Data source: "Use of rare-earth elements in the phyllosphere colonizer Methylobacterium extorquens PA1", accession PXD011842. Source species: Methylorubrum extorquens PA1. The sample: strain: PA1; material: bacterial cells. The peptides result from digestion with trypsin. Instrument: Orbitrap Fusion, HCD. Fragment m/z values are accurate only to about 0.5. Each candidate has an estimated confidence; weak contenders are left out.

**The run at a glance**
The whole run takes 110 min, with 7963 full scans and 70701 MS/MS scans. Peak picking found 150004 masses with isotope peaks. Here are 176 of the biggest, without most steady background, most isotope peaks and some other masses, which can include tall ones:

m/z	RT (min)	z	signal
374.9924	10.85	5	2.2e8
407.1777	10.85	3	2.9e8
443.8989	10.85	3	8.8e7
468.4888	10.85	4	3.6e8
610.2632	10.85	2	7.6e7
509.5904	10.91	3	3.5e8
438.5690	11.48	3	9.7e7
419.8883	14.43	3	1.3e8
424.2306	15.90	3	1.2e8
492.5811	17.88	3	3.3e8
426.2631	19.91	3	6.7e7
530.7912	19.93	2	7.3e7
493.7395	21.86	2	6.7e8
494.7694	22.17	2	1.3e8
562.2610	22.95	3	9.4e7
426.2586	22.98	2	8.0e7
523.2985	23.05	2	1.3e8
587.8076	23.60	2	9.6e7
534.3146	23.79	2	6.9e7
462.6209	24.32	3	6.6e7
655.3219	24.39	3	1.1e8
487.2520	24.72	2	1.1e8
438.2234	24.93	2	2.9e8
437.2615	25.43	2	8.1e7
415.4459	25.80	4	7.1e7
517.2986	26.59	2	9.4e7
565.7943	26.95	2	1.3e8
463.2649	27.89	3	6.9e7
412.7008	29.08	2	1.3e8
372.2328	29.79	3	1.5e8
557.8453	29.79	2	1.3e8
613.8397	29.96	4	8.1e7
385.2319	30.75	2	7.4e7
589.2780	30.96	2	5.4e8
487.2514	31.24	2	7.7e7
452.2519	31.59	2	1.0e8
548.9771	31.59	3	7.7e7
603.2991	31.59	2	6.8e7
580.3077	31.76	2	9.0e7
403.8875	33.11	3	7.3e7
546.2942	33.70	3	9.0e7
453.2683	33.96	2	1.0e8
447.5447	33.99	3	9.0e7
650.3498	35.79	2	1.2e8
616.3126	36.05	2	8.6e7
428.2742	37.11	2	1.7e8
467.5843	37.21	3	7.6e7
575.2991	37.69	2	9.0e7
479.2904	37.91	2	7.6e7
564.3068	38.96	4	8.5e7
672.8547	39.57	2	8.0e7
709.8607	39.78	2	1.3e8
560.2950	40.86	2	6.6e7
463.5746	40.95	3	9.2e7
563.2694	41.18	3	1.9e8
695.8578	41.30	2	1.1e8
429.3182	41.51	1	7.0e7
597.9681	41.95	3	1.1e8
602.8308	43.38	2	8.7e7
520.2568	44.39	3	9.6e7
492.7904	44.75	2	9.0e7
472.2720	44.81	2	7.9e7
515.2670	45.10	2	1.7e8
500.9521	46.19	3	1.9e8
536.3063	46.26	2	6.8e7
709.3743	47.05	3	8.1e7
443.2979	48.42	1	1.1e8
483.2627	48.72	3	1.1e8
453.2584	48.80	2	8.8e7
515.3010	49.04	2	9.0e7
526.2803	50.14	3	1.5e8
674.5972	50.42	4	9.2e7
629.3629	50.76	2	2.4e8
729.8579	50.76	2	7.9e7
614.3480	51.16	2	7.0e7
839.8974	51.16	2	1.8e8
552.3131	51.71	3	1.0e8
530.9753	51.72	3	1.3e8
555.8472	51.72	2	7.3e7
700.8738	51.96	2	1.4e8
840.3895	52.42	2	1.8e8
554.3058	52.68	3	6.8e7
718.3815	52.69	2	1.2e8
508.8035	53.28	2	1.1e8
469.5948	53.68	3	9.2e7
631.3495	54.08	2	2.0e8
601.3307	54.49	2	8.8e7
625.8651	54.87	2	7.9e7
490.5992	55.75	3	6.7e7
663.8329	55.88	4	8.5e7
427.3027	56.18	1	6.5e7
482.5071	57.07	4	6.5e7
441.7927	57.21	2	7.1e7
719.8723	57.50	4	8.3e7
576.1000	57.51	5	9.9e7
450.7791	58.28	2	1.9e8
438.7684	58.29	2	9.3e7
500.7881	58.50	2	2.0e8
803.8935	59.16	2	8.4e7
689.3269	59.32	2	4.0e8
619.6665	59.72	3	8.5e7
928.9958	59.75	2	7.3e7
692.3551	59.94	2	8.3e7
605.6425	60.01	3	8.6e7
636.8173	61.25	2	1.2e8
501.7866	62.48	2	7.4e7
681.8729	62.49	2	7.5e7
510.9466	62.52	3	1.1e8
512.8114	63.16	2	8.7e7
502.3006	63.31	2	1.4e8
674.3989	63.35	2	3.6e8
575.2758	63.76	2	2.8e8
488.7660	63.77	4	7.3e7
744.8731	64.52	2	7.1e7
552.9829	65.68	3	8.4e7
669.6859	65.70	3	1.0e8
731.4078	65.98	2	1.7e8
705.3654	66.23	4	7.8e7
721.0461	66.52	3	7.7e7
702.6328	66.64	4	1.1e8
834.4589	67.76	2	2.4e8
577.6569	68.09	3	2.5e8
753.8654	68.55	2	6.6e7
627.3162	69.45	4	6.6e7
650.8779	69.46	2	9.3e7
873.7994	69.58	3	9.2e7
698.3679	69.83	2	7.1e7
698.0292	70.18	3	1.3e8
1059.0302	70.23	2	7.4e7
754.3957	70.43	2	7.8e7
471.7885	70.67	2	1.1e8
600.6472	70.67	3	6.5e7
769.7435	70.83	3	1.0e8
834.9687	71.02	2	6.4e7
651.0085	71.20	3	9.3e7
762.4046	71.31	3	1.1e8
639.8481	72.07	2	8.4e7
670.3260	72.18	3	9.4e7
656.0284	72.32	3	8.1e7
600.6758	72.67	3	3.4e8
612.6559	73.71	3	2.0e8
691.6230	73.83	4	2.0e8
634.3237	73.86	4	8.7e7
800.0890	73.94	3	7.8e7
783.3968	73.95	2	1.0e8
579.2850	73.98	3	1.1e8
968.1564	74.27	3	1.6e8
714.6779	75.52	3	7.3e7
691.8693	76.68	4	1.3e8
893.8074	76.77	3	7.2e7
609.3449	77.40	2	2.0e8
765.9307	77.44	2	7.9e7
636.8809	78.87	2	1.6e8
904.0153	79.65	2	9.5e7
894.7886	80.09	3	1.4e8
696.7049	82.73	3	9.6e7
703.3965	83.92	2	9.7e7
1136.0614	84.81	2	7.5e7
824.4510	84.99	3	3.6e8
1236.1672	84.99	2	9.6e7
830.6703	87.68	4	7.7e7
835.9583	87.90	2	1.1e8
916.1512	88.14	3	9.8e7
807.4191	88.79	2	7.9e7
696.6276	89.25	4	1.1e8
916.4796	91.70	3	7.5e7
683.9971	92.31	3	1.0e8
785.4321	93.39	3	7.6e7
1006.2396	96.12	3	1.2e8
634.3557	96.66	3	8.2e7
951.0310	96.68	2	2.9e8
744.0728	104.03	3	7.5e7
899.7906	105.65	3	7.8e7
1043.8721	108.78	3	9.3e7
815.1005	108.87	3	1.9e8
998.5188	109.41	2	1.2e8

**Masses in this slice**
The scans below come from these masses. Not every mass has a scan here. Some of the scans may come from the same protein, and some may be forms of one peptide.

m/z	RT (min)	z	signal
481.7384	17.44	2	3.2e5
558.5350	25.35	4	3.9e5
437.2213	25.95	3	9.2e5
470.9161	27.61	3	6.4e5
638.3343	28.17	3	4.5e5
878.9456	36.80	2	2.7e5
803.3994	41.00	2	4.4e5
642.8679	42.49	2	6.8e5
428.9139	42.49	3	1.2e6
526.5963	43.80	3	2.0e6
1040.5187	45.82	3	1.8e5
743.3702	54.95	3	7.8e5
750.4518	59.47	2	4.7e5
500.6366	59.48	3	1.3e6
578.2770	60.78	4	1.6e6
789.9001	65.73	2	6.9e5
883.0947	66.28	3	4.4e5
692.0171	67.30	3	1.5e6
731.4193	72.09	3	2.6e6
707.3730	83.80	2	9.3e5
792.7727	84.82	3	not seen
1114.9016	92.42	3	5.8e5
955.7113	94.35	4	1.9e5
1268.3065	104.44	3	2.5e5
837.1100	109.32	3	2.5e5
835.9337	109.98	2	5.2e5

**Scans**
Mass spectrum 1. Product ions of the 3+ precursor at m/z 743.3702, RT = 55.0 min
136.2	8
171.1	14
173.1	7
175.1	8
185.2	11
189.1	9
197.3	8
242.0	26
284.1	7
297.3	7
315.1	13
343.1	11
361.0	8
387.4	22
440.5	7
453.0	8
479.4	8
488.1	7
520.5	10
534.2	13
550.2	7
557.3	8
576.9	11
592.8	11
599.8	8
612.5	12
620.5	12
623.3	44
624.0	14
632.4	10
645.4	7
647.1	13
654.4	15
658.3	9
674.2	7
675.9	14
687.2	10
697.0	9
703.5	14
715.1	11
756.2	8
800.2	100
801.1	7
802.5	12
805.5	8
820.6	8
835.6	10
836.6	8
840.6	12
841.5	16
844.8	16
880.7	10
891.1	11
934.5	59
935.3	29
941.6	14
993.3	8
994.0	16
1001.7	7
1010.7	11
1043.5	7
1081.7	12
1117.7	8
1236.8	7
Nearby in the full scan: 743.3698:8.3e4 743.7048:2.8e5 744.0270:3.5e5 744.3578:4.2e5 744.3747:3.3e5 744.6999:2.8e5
Rank 1: STATPTAPEGAYAAVHAASLADR
Assignment confidence: very strong
Lower-ranked matches: none in contention
From: a variant or close relative of Propionyl-CoA synthetase (KEC54_11260, A0AAX3WKD4, Methylorubrum extorquens)
Matched peaks:
| m/z | ion |
|---|---|
| 175.1 | y1 |
| 632.4 | y6 |
| 703.5 | y7 |
| 840.6 | y8 |
| 1010.7 | y10 |
| 1081.7 | y11 |
| 623.3 | y12++ |
| 658.3 | y13++ |
| 687.2 | y14++ |
| 800.2 | y16++ |
| 835.6 | y17++ |
| 189.1 | b2 |
| 645.4 | b14++ |
| 171.1 | b2-H2O |
| 440.5 | b5-H2O |
| 612.5 | b7-H2O |
| 361.0 | y3 or b4 |
| 934.5 | b20++ or y19++ |
| 136.2 | immonium Y |

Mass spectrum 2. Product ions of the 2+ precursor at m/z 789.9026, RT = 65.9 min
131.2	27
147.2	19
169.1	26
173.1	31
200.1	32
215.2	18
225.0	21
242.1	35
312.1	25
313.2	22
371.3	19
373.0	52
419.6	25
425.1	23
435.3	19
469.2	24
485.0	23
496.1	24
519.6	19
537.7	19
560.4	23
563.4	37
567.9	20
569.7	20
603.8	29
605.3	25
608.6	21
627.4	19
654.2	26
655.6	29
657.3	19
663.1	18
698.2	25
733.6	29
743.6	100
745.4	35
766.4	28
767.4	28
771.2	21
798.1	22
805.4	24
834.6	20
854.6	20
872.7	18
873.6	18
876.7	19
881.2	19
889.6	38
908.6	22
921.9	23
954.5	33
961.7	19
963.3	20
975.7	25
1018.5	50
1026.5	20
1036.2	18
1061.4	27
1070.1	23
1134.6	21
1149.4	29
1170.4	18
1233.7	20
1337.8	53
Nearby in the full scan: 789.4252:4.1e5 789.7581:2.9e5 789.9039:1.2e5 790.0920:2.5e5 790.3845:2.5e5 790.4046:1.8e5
Rank 1: LQSTMEGVQSVLMR
Assignment confidence: very strong
Lower-ranked matches: none in contention
From: Sel1 domain protein repeat-containing protein (Mchl_3570, B7KVI2, Methylorubrum extorquens)
Matched peaks:
| m/z | ion |
|---|---|
| 605.3 | y5 |
| 889.6 | y8 |
| 1018.5 | y9 |
| 1149.4 | y10 |
| 1337.8 | y12 |
| 242.1 | b2 |
| 1061.4 | b10 |
| 1233.7 | y11-NH3 |
| 225.0 | b2-NH3 |
| 312.1 | b3-NH3 |
| 733.6 | y6 or y13++ |

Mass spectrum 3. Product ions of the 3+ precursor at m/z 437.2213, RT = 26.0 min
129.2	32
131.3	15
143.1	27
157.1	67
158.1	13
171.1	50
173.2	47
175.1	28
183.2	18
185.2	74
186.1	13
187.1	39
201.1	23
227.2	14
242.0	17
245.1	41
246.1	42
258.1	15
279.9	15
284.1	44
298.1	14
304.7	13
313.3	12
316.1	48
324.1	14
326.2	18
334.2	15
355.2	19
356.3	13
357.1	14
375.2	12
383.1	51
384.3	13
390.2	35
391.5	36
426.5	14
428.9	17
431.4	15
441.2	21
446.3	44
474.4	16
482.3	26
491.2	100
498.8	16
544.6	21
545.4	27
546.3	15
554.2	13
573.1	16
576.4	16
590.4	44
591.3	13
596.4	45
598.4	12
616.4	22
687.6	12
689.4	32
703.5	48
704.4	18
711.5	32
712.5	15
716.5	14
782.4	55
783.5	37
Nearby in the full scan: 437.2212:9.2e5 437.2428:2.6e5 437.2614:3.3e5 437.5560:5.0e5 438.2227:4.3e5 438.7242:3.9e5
Rank 1: IAEDVADNVHAR
Assignment confidence: very strong
Lower-ranked matches: none in contention
From: a variant or close relative of Sel1 domain protein repeat-containing protein (Mchl_3570, B7KVI2, Methylorubrum extorquens)
Matched peaks:
| m/z | ion |
|---|---|
| 175.1 | y1 |
| 246.1 | y2 |
| 383.1 | y3 |
| 482.3 | y4 |
| 596.4 | y5 |
| 711.5 | y6 |
| 782.4 | y7 |
| 441.2 | y8++ |
| 498.8 | y9++ |
| 185.2 | b2 |
| 157.1 | a2 or y1-H2O |
| 431.4 | precursor-H2O+++ |
| 712.5 | y6 isotope |

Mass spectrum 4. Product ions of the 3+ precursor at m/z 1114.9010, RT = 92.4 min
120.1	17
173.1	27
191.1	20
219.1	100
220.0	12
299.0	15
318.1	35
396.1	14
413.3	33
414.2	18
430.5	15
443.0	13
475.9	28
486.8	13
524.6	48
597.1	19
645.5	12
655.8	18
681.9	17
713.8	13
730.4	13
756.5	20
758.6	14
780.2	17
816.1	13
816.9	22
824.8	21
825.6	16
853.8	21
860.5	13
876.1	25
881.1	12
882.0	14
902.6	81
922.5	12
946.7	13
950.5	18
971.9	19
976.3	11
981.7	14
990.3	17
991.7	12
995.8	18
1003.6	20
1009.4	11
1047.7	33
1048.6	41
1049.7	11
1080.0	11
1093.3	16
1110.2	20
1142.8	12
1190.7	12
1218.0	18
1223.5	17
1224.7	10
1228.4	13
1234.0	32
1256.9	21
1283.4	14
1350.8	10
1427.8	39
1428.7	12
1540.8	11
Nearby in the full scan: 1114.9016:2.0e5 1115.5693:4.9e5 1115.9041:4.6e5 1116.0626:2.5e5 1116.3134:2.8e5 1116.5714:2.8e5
Rank 1: AFVPSLDIAGGKVVADPPDDLFAPPGPKPADDPG
Assignment confidence: strong
Lower-ranked matches: none in contention
From: Ribosome maturation factor RimM (rimM, A9W0G2, Methylorubrum extorquens)
Matched peaks:
| m/z | ion |
|---|---|
| 173.1 | y2 |
| 950.5 | y10 |
| 475.9 | y10++ |
| 1047.7 | y11 |
| 524.6 | y11++ |
| 853.8 | y17++ |
| 1009.4 | y31+++ |
| 219.1 | b2 |
| 318.1 | b3 |
| 730.4 | b7 |
| 713.8 | b15++ |
| 1540.8 | b16 |
| 191.1 | a2 |
| 120.1 | immonium F |

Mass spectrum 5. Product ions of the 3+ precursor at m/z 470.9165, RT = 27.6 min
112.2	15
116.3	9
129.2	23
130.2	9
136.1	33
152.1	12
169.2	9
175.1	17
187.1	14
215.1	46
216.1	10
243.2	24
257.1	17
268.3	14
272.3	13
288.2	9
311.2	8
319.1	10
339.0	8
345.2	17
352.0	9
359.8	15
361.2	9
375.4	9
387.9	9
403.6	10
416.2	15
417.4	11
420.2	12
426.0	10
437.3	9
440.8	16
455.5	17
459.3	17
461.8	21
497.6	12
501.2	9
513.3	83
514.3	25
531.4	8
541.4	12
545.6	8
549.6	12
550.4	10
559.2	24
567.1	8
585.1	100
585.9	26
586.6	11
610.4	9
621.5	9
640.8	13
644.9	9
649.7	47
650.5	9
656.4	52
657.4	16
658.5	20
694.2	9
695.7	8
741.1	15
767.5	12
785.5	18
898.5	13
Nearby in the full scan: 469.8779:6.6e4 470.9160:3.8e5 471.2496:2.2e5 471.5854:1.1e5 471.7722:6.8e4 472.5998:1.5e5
Rank 1: LEAPRDTDPAVAR
Assignment confidence: very strong
Lower-ranked matches: none in contention
From: Sel1 domain protein repeat-containing protein (Mchl_3570, B7KVI2, Methylorubrum extorquens)
Matched peaks:
| m/z | ion |
|---|---|
| 175.1 | y1 |
| 345.2 | y3 |
| 416.2 | y4 |
| 513.3 | y5 |
| 585.1 | y11++ |
| 649.7 | y12++ |
| 898.5 | b8 |
| 215.1 | a2 |
| 514.3 | y5 isotope |

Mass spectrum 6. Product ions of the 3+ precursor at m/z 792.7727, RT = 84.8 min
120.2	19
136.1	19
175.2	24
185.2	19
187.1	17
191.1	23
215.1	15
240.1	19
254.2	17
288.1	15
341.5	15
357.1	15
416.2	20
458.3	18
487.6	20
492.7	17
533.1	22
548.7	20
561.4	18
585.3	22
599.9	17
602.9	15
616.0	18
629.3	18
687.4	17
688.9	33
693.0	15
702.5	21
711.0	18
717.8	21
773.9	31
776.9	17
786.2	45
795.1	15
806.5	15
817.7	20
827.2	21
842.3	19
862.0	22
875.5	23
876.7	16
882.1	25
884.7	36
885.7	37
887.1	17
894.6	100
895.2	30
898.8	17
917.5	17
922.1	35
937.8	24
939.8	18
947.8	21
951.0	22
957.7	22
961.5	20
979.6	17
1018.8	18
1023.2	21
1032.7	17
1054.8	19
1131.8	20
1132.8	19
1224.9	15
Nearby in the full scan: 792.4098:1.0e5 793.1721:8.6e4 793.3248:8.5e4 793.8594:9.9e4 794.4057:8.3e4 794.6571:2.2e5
Rank 1: none found

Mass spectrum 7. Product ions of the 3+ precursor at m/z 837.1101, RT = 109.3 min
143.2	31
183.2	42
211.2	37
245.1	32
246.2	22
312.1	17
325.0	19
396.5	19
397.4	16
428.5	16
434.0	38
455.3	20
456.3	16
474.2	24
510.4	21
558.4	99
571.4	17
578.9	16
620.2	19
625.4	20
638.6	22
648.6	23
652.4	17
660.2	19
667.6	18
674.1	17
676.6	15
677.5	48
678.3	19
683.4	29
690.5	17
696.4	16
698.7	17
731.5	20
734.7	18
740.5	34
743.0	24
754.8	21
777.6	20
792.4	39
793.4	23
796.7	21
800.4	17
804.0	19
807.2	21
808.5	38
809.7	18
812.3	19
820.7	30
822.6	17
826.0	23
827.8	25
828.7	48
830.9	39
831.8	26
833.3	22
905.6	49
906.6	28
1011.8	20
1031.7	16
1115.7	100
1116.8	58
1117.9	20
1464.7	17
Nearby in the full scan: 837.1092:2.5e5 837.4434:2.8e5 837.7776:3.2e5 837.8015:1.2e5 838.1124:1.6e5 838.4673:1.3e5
Rank 1: AAQPDVILLDMNLPILDGWSTAR
Assignment confidence: strong
Lower-ranked matches: none in contention
From: Response regulator (BK022_05360, A0A1S1PBS8, Methylorubrum extorquens)
Matched peaks:
| m/z | ion |
|---|---|
| 677.5 | y6 |
| 792.4 | y7 |
| 905.6 | y8 |
| 1115.7 | y10 |
| 558.4 | y10++ |
| 143.2 | b2 |
| 808.5 | b8 |
| 455.3 | a5 |
| 678.3 | y6 isotope |
| 793.4 | y7 isotope |
| 809.7 | b8 isotope |
| 906.6 | y8 isotope |
| 1116.8 | y10 isotope |

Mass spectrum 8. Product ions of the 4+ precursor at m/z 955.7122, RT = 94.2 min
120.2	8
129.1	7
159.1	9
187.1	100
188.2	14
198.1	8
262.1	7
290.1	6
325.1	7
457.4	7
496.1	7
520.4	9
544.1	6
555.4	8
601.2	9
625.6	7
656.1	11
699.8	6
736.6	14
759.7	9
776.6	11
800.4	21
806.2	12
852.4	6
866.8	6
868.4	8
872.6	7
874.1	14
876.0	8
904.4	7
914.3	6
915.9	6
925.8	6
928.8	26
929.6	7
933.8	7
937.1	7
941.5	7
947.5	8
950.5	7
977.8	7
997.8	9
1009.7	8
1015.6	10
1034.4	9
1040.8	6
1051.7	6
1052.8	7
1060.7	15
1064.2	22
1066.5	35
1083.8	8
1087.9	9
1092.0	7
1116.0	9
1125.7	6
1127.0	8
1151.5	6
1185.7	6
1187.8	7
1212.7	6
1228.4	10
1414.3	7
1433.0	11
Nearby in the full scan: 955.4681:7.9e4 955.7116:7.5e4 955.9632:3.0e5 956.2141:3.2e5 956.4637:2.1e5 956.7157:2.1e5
Rank 1: unknown

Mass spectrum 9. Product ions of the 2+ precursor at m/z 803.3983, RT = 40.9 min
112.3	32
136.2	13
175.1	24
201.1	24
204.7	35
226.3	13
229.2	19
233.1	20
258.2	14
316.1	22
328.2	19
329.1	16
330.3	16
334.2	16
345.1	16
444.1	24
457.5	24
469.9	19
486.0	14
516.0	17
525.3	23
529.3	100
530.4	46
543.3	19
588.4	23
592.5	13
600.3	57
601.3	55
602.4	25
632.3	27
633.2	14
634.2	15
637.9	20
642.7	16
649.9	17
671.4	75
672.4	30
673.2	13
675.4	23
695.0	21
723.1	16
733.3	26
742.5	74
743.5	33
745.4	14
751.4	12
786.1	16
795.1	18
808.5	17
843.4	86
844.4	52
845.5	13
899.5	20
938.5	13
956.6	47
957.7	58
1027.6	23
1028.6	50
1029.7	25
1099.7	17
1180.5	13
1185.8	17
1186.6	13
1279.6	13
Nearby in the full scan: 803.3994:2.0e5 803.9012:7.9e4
Rank 1: TMTSSAALTAAAPQER
Assignment confidence: very strong
Lower-ranked matches: none in contention
From: Sel1 domain protein repeat-containing protein (Mchl_3570, B7KVI2, Methylorubrum extorquens)
Matched peaks:
| m/z | ion |
|---|---|
| 175.1 | y1 |
| 529.3 | y4 |
| 600.3 | y5 |
| 671.4 | y6 |
| 742.5 | y7 |
| 843.4 | y8 |
| 956.6 | y9 |
| 1027.6 | y10 |
| 233.1 | b2 |
| 334.2 | b3 |
| 938.5 | y9-H2O |
| 316.1 | b3-H2O |
| 632.3 | b7-H2O |
| 745.4 | b8-H2O |
| 530.4 | y4 isotope |
| 633.2 | b7-H2O isotope |
| 672.4 | y6 isotope |
| 743.5 | y7 isotope |
| 844.4 | y8 isotope |

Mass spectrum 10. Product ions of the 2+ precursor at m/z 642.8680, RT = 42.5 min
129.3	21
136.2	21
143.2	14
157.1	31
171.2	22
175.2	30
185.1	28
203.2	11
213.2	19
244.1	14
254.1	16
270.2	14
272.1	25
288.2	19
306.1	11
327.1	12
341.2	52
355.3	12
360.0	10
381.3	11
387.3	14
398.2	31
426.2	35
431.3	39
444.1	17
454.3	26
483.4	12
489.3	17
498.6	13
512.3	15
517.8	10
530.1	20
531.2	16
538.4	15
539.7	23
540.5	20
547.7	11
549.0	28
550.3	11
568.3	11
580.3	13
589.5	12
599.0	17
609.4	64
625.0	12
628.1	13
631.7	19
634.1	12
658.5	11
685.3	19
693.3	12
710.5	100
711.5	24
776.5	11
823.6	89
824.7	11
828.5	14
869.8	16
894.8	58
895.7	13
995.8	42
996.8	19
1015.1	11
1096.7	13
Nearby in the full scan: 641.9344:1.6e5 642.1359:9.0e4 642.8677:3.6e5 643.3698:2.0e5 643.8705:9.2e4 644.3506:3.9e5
Rank 1: STTTALTAHLLR
Assignment confidence: very strong
Lower-ranked matches: none in contention
From: UDP-N-acetylmuramoylalanine--D-glutamate ligase (murD, A0AAX3WEQ3, Methylorubrum extorquens)
Matched peaks:
| m/z | ion |
|---|---|
| 175.2 | y1 |
| 288.2 | y2 |
| 538.4 | y4 |
| 609.4 | y5 |
| 710.5 | y6 |
| 823.6 | y7 |
| 894.8 | y8 |
| 995.8 | y9 |
| 498.6 | y9++ |
| 1096.7 | y10 |
| 549.0 | y10++ |
| 157.1 | y1-H2O |
| 270.2 | y2-H2O |
| 171.2 | b2-H2O |
| 272.1 | b3-H2O |
| 658.5 | b7-H2O |
| 634.1 | precursor-H2O++ |
| 711.5 | y6 isotope |
| 824.7 | y7 isotope |
| 895.7 | y8 isotope |
| 996.8 | y9 isotope |

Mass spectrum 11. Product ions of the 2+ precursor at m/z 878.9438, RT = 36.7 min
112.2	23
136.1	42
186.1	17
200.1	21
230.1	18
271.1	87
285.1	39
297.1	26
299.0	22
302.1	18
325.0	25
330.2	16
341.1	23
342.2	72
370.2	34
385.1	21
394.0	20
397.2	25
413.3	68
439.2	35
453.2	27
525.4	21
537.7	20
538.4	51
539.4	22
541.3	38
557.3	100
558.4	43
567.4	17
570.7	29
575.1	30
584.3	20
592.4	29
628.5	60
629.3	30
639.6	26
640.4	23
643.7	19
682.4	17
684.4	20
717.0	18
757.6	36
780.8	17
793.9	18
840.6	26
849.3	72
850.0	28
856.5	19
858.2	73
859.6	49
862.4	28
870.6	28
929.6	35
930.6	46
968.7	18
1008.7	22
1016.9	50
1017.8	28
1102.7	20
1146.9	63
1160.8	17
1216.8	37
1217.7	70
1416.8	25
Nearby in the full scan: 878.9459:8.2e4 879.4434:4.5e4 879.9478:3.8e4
Rank 1: AAQAAQAESATEAPLTAR
Assignment confidence: very strong
Lower-ranked matches: none in contention
From: Sel1 domain protein repeat-containing protein (Mchl_3570, B7KVI2, Methylorubrum extorquens)
Matched peaks:
| m/z | ion |
|---|---|
| 557.3 | y5 |
| 628.5 | y6 |
| 757.6 | y7 |
| 858.2 | y8 |
| 929.6 | y9 |
| 1016.9 | y10 |
| 1216.8 | y12 |
| 271.1 | b3 |
| 342.2 | b4 |
| 413.3 | b5 |
| 541.3 | b6 |
| 330.2 | y3-NH3 |
| 840.6 | y8-H2O |
| 325.0 | b4-NH3 |
| 385.1 | a5 |
| 584.3 | a7 |
| 558.4 | y5 isotope |
| 629.3 | y6 isotope |
| 1017.8 | y10 isotope |

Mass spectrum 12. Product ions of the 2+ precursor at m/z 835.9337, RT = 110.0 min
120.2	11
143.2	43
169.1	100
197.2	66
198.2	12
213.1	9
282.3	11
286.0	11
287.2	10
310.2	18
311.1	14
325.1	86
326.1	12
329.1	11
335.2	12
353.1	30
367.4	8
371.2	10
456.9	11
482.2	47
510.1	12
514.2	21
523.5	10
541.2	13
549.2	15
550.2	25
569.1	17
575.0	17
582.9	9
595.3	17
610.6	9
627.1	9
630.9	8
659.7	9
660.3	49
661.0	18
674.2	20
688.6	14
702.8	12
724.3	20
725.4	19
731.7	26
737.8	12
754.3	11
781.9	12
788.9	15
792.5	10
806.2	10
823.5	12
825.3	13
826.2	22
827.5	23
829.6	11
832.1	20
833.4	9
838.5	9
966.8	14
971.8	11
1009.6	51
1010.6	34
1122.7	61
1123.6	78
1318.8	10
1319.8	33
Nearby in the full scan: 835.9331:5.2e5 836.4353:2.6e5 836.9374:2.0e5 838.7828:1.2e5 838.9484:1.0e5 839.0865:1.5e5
Rank 1: [Gln->pyro-Glu]-QAGIPVIGDIEIFC[Carbamidomethyl]R
Assignment confidence: very strong
Lower-ranked matches: none in contention
From: UDP-N-acetylmuramoylalanine--D-glutamate ligase (murD, A0AAX3WEQ3, Methylorubrum extorquens)
Matched peaks:
| m/z | ion |
|---|---|
| 482.2 | y3 |
| 595.3 | y4 |
| 724.3 | y5 |
| 1009.6 | y8 |
| 1122.7 | y9 |
| 660.3 | y11++ |
| 353.1 | b4 |
| 549.2 | b6 |
| 1319.8 | b13-NH3 |
| 325.1 | a4 |
| 335.2 | y2 or b4-H2O |
| 1318.8 | y11 or b13-H2O |
| 120.2 | immonium F |
| 1010.6 | y8 isotope |

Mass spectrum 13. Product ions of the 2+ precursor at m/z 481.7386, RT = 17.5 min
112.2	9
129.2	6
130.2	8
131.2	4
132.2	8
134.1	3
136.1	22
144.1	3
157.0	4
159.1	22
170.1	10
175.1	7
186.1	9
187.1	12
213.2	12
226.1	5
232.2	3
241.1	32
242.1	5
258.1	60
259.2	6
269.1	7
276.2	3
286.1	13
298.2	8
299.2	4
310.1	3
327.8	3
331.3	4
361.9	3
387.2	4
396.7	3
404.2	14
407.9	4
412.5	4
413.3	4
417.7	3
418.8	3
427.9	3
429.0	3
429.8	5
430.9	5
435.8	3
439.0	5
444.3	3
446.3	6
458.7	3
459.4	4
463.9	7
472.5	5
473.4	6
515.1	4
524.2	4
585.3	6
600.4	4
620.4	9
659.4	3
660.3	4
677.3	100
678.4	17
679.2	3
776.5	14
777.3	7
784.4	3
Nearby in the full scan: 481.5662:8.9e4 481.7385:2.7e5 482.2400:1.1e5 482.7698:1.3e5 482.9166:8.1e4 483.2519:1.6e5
Rank 1: WVGSEQTR
Assignment confidence: very strong
Lower-ranked matches: none in contention
From: Lipocalin-like domain-containing protein (BK022_06080, A0A1S1P6X5, Methylorubrum extorquens)
Matched peaks:
| m/z | ion |
|---|---|
| 175.1 | y1 |
| 276.2 | y2 |
| 404.2 | y3 |
| 620.4 | y5 |
| 677.3 | y6 |
| 776.5 | y7 |
| 286.1 | b2 |
| 387.2 | y3-NH3 |
| 660.3 | y6-NH3 |
| 258.1 | a2 |
| 678.4 | y6 isotope |
| 777.3 | y7 isotope |

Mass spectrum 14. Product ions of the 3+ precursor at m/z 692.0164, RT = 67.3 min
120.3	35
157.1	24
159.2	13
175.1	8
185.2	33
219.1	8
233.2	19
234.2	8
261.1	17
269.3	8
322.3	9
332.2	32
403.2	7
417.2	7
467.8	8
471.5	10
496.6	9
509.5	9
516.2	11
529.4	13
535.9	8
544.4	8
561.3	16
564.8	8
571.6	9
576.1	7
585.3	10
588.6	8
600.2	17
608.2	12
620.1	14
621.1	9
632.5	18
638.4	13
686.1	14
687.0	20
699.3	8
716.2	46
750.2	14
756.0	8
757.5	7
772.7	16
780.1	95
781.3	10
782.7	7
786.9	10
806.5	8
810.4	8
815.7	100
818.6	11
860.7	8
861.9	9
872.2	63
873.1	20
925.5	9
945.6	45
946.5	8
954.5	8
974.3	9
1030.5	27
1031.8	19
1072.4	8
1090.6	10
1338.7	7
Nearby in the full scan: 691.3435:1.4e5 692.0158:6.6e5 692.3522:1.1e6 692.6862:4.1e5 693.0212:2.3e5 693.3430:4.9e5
Rank 1: ALFLAGERADPDSVAWAER
Assignment confidence: very strong
Lower-ranked matches: none in contention
From: Propionyl-CoA synthetase (KEC54_11260, A0AAX3WKD4, Methylorubrum extorquens)
Matched peaks:
| m/z | ion |
|---|---|
| 175.1 | y1 |
| 561.3 | y4 |
| 818.6 | y7 |
| 1030.5 | y9 |
| 687.0 | y12++ |
| 780.1 | y14++ |
| 815.7 | y15++ |
| 872.2 | y16++ |
| 945.6 | y17++ |
| 185.2 | b2 |
| 332.2 | b3 |
| 571.6 | b11++ |
| 757.5 | b15++ |
| 806.5 | y15-H2O++ |
| 417.2 | a4 |
| 157.1 | y1-H2O or a2 |
| 516.2 | y9++ or b5 |
| 686.1 | precursor-H2O+++ |
| 120.3 | immonium F |
| 159.2 | immonium W |

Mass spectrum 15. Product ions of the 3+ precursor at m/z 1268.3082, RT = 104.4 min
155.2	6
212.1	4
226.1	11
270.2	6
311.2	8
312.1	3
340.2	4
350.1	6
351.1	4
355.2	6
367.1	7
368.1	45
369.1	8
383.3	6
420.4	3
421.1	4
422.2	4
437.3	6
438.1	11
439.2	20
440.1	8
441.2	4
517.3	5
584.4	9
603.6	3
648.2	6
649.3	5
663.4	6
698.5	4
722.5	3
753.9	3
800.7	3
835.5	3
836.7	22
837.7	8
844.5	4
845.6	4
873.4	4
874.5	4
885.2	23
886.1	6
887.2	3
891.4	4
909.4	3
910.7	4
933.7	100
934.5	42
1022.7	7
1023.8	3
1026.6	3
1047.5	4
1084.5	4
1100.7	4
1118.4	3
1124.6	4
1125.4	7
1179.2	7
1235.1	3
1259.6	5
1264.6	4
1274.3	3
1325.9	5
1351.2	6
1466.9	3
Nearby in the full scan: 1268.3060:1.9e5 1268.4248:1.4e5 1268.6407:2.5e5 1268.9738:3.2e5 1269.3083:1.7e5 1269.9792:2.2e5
Rank 1: unidentified

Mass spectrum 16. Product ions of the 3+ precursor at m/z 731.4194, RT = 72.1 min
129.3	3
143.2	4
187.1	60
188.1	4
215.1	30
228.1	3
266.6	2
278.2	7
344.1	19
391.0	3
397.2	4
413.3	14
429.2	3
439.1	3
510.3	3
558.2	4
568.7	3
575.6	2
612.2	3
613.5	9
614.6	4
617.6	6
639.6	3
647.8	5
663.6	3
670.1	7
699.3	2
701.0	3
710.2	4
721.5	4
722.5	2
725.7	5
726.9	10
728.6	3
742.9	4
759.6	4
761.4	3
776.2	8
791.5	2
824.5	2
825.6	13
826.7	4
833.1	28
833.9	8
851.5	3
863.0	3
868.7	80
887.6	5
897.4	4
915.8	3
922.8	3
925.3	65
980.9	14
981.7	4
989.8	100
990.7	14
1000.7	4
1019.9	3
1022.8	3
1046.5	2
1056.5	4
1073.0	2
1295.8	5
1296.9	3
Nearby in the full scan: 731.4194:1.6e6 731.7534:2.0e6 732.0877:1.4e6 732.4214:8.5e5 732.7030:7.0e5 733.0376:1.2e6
Rank 1: TLELANVRPAAGSSPDLLIVR
Assignment confidence: very strong
Lower-ranked matches: none in contention
From: Ribosome maturation factor RimM (rimM, A9W0G2, Methylorubrum extorquens)
Matched peaks:
| m/z | ion |
|---|---|
| 613.5 | y5 |
| 728.6 | y6 |
| 825.6 | y7 |
| 413.3 | y7++ |
| 1295.8 | y13 |
| 726.9 | y14++ |
| 776.2 | y15++ |
| 833.1 | y16++ |
| 868.7 | y17++ |
| 925.3 | y18++ |
| 989.8 | y19++ |
| 215.1 | b2 |
| 344.1 | b3 |
| 980.9 | y19-H2O++ |
| 510.3 | b5-H2O |
| 187.1 | a2 |
| 614.6 | y5 isotope |
| 826.7 | y7 isotope |
| 1296.9 | y13 isotope |

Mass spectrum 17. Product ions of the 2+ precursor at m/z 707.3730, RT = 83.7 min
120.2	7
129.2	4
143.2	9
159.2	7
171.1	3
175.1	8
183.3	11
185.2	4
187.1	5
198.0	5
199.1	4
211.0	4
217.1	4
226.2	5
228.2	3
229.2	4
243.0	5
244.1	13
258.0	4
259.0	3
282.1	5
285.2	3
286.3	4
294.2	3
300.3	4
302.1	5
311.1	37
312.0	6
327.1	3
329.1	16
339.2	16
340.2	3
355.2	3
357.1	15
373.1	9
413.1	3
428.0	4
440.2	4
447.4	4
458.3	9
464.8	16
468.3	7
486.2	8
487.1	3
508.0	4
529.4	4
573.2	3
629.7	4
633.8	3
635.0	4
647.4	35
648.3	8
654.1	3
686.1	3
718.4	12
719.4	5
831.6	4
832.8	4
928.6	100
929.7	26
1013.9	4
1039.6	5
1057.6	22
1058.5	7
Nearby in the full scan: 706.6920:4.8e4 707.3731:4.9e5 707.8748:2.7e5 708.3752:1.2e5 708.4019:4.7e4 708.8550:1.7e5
Rank 1: EGGIEPLAPLFDR
Assignment confidence: very strong
Lower-ranked matches: none in contention
From: UDP-N-acetylmuramoylalanine--D-glutamate ligase (murD, A0AAX3WEQ3, Methylorubrum extorquens)
Matched peaks:
| m/z | ion |
|---|---|
| 175.1 | y1 |
| 647.4 | y5 |
| 718.4 | y6 |
| 831.6 | y7 |
| 928.6 | y8 |
| 464.8 | y8++ |
| 1057.6 | y9 |
| 529.4 | y9++ |
| 187.1 | b2 |
| 244.1 | b3 |
| 357.1 | b4 |
| 486.2 | b5 |
| 1039.6 | y9-H2O |
| 226.2 | b3-H2O |
| 339.2 | b4-H2O |
| 468.3 | b5-H2O |
| 159.2 | a2 |
| 329.1 | a4 |
| 458.3 | a5 |
| 120.2 | immonium F |
| 487.1 | b5 isotope |
| 648.3 | y5 isotope |
| 719.4 | y6 isotope |
| 929.7 | y8 isotope |
| 1058.5 | y9 isotope |

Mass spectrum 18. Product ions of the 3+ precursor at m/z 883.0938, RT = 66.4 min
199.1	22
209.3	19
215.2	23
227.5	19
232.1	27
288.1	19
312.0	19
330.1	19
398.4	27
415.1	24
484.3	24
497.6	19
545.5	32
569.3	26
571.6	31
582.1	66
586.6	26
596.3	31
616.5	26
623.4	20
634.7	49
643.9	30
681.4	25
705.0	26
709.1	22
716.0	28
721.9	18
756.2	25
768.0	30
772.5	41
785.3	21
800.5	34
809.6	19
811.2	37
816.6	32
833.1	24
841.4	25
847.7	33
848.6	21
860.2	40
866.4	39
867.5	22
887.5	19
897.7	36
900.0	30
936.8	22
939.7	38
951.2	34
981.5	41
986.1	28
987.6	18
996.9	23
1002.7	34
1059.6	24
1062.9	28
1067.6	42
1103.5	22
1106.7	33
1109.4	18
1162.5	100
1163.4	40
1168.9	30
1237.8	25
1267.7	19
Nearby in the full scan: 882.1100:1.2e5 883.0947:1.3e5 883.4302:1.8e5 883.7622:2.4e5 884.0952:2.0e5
Rank 1: no confident match

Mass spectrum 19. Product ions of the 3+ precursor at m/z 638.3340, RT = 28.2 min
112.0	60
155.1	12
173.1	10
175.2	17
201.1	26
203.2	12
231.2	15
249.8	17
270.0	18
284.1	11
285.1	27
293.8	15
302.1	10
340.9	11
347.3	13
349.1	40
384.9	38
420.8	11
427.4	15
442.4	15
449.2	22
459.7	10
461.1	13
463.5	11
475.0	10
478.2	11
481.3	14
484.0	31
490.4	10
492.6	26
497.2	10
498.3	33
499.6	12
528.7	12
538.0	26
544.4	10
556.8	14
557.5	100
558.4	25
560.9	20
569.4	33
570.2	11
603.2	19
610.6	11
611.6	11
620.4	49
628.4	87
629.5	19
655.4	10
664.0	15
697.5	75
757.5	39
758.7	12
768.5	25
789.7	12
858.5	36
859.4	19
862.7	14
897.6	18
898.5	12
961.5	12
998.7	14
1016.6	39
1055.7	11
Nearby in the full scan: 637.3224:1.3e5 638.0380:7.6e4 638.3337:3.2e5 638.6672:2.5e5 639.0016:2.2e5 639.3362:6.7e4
Compared with scan 11, the neutral mass is about 156.11 Da heavier. Shared peaks include scan 11's y5, y6, y7, y8 and y10. Shifted by that mass: scan 11's b3 to 427.4 (b4 here), b4 to 498.3 (b5 here), b5 to 569.4 (b6 here), b6 to 697.5 (b7 here).
Rank 1: RAAQAAQAESATEAPLTAR
Assignment confidence: very strong
Lower-ranked matches: none in contention
From: Sel1 domain protein repeat-containing protein (Mchl_3570, B7KVI2, Methylorubrum extorquens)
Matched peaks:
| m/z | ion |
|---|---|
| 175.2 | y1 |
| 347.3 | y3 |
| 557.5 | y5 |
| 628.4 | y6 |
| 757.5 | y7 |
| 858.5 | y8 |
| 1016.6 | y10 |
| 427.4 | b4 |
| 498.3 | b5 |
| 249.8 | b5++ |
| 569.4 | b6 |
| 697.5 | b7 |
| 349.1 | b7++ |
| 768.5 | b8 |
| 384.9 | b8++ |
| 897.6 | b9 |
| 1055.7 | b11 |
| 442.4 | y4-H2O |
| 484.0 | b10-H2O++ |
| 558.4 | y5 isotope |
| 570.2 | b6 isotope |
| 629.5 | y6 isotope |
| 758.7 | y7 isotope |
| 859.4 | y8 isotope |
| 898.5 | b9 isotope |

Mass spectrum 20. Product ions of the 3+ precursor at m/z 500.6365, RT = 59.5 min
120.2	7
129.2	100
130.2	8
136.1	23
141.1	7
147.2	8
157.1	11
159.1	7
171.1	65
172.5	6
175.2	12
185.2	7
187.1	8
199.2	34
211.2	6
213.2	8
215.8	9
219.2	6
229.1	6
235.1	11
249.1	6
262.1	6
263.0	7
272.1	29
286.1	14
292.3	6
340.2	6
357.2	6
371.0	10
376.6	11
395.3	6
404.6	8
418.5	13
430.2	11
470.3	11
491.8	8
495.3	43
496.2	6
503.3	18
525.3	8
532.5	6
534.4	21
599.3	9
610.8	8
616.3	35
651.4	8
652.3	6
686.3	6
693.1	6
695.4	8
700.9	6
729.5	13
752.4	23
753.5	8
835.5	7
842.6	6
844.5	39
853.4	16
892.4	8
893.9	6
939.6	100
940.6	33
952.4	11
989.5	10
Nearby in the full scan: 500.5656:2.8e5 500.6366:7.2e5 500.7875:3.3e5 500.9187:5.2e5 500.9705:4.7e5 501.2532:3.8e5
Rank 1: VVAYKPLLDAAIAR
Assignment confidence: very strong
Lower-ranked matches: none in contention
From: Propionyl-CoA synthetase (KEC54_11260, A0AAX3WKD4, Methylorubrum extorquens)
Matched peaks:
| m/z | ion |
|---|---|
| 175.2 | y1 |
| 430.2 | y4 |
| 215.8 | y4++ |
| 616.3 | y6 |
| 729.5 | y7 |
| 842.6 | y8 |
| 939.6 | y9 |
| 470.3 | y9++ |
| 534.4 | y10++ |
| 651.4 | y12++ |
| 700.9 | y13++ |
| 199.2 | b2 |
| 157.1 | y1-H2O |
| 599.3 | y6-NH3 |
| 171.1 | a2 |
| 136.1 | immonium Y |
| 940.6 | y9 isotope |

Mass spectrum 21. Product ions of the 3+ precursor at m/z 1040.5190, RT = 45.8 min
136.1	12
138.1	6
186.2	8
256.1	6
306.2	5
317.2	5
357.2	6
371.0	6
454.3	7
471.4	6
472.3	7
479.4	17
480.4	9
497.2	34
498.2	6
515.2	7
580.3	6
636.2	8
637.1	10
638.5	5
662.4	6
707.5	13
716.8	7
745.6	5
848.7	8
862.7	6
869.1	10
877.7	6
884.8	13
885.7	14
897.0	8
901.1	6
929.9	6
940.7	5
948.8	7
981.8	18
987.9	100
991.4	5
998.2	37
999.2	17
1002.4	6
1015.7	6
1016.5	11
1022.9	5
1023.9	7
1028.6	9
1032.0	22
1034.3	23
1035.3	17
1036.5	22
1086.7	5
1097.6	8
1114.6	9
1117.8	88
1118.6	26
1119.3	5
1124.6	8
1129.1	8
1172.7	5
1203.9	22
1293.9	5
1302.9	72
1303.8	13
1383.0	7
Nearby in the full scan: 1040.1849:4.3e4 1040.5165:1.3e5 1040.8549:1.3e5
Rank 1: GTPTGTPTGDPAAPEARPVASTAPAASADVAASR picked at isotope +1
Assignment confidence: very weak
Lower-ranked matches: none in contention
From: Sel1 domain protein repeat-containing protein (Mchl_3570, B7KVI2, Methylorubrum extorquens), if the peptide is right
Matched peaks:
| m/z | ion |
|---|---|
| 1086.7 | y12 |
| 884.8 | y19++ |
| 998.2 | y21++ |
| 1117.8 | y24++ |
| 745.6 | y24+++ |
| 1203.9 | y26++ |
| 1302.9 | y28++ |
| 869.1 | y28+++ |
| 987.9 | y32+++ |
| 256.1 | b3 |
| 357.2 | b4 |
| 515.2 | b6 |
| 1124.6 | b13 |
| 497.2 | b6-H2O |
| 981.8 | y32-H2O+++ or y32-NH3+++ |
| 1034.3 | precursor-H2O+++ |
| 498.2 | b6-H2O isotope |

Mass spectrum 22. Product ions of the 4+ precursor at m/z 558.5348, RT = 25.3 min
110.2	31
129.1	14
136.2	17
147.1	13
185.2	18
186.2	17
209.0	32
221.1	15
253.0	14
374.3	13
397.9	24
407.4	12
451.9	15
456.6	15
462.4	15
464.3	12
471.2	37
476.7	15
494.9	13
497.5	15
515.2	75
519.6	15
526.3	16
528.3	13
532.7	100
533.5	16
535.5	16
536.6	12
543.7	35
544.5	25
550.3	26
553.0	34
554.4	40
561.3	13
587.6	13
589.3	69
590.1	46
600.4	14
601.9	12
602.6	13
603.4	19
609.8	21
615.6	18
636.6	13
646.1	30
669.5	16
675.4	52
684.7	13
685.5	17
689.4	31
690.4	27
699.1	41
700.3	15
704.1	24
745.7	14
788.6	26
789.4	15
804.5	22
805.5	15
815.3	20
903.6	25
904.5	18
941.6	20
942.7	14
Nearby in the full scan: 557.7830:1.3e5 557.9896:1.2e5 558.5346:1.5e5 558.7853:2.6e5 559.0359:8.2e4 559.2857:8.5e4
Rank 1: HAEGGRADQAAIIHDSPVTGTK
Assignment confidence: very strong
Lower-ranked matches: none in contention
From: Propionyl-CoA synthetase (KEC54_11260, A0AAX3WKD4, Methylorubrum extorquens)
Matched peaks:
| m/z | ion |
|---|---|
| 147.1 | y1 |
| 602.6 | y6 |
| 689.4 | y7 |
| 804.5 | y8 |
| 941.6 | y9 |
| 675.4 | y20+++ |
| 699.1 | y21+++ |
| 209.0 | b2 |
| 397.9 | b8++ |
| 497.5 | b10++ |
| 532.7 | b11++ |
| 589.3 | b12++ |
| 646.1 | b13++ |
| 515.2 | b15+++ |
| 815.3 | b16++ |
| 129.1 | y1-H2O |
| 554.4 | precursor-H2O++++ |
| 110.2 | immonium H |
| 942.7 | y9 isotope |

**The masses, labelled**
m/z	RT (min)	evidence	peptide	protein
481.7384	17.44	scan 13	WVGSEQTR	Lipocalin-like domain-containing protein (A0A1S1P6X5)
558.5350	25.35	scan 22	HAEGGRADQAAIIHDSPVTGTK	Propionyl-CoA synthetase (A0AAX3WKD4)
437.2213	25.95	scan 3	IAEDVADNVHAR	a variant or close relative of Sel1 domain protein repeat-containing protein (B7KVI2)
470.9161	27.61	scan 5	LEAPRDTDPAVAR	Sel1 domain protein repeat-containing protein (B7KVI2)
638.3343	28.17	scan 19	RAAQAAQAESATEAPLTAR	Sel1 domain protein repeat-containing protein (B7KVI2)
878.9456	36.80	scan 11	AAQAAQAESATEAPLTAR	Sel1 domain protein repeat-containing protein (B7KVI2)
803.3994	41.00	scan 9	TMTSSAALTAAAPQER	Sel1 domain protein repeat-containing protein (B7KVI2)
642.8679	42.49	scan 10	STTTALTAHLLR	murD
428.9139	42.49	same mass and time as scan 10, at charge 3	STTTALTAHLLR	murD
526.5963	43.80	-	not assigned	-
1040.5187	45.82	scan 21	GTPTGTPTGDPAAPEARPVASTAPAASADVAASR picked at isotope +1 (only a guess)	Sel1 domain protein repeat-containing protein (B7KVI2), if the peptide is right
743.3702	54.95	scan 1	STATPTAPEGAYAAVHAASLADR	a variant or close relative of Propionyl-CoA synthetase (A0AAX3WKD4)
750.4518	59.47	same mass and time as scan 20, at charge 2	VVAYKPLLDAAIAR	Propionyl-CoA synthetase (A0AAX3WKD4)
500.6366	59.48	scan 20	VVAYKPLLDAAIAR	Propionyl-CoA synthetase (A0AAX3WKD4)
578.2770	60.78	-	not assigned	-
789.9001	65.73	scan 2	LQSTMEGVQSVLMR	Sel1 domain protein repeat-containing protein (B7KVI2)
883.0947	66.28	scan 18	not assigned	-
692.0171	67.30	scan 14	ALFLAGERADPDSVAWAER	Propionyl-CoA synthetase (A0AAX3WKD4)
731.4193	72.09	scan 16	TLELANVRPAAGSSPDLLIVR	rimM
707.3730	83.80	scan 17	EGGIEPLAPLFDR	murD
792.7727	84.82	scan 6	not assigned	-
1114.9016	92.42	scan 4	AFVPSLDIAGGKVVADPPDDLFAPPGPKPADDPG	rimM
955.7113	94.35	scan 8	not assigned	-
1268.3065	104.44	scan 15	not assigned	-
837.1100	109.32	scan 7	AAQPDVILLDMNLPILDGWSTAR	Response regulator (A0A1S1PBS8)
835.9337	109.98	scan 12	[Gln->pyro-Glu]-QAGIPVIGDIEIFC[Carbamidomethyl]R	murD

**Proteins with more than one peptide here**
- Scans 1, 14, 20 and 22: 4 peptides of Propionyl-CoA synthetase (KEC54_11260, A0AAX3WKD4, Methylorubrum extorquens) or of its close relatives.
- Scans 2, 3, 5, 9, 11 and 19: 6 peptides of Sel1 domain protein repeat-containing protein (Mchl_3570, B7KVI2, Methylorubrum extorquens) or of its close relatives. Scan 21 may belong here too.
- Scans 4 and 16: 2 peptides of Ribosome maturation factor RimM (rimM, A9W0G2, Methylorubrum extorquens). These scans cover residues 85-105 and 190-223 of its 223 residues.
- Scans 10, 12 and 17: 3 peptides of UDP-N-acetylmuramoylalanine--D-glutamate ligase (murD, A0AAX3WEQ3, Methylorubrum extorquens). These scans cover residues 91-105, 126-137 and 360-372 of its 455 residues.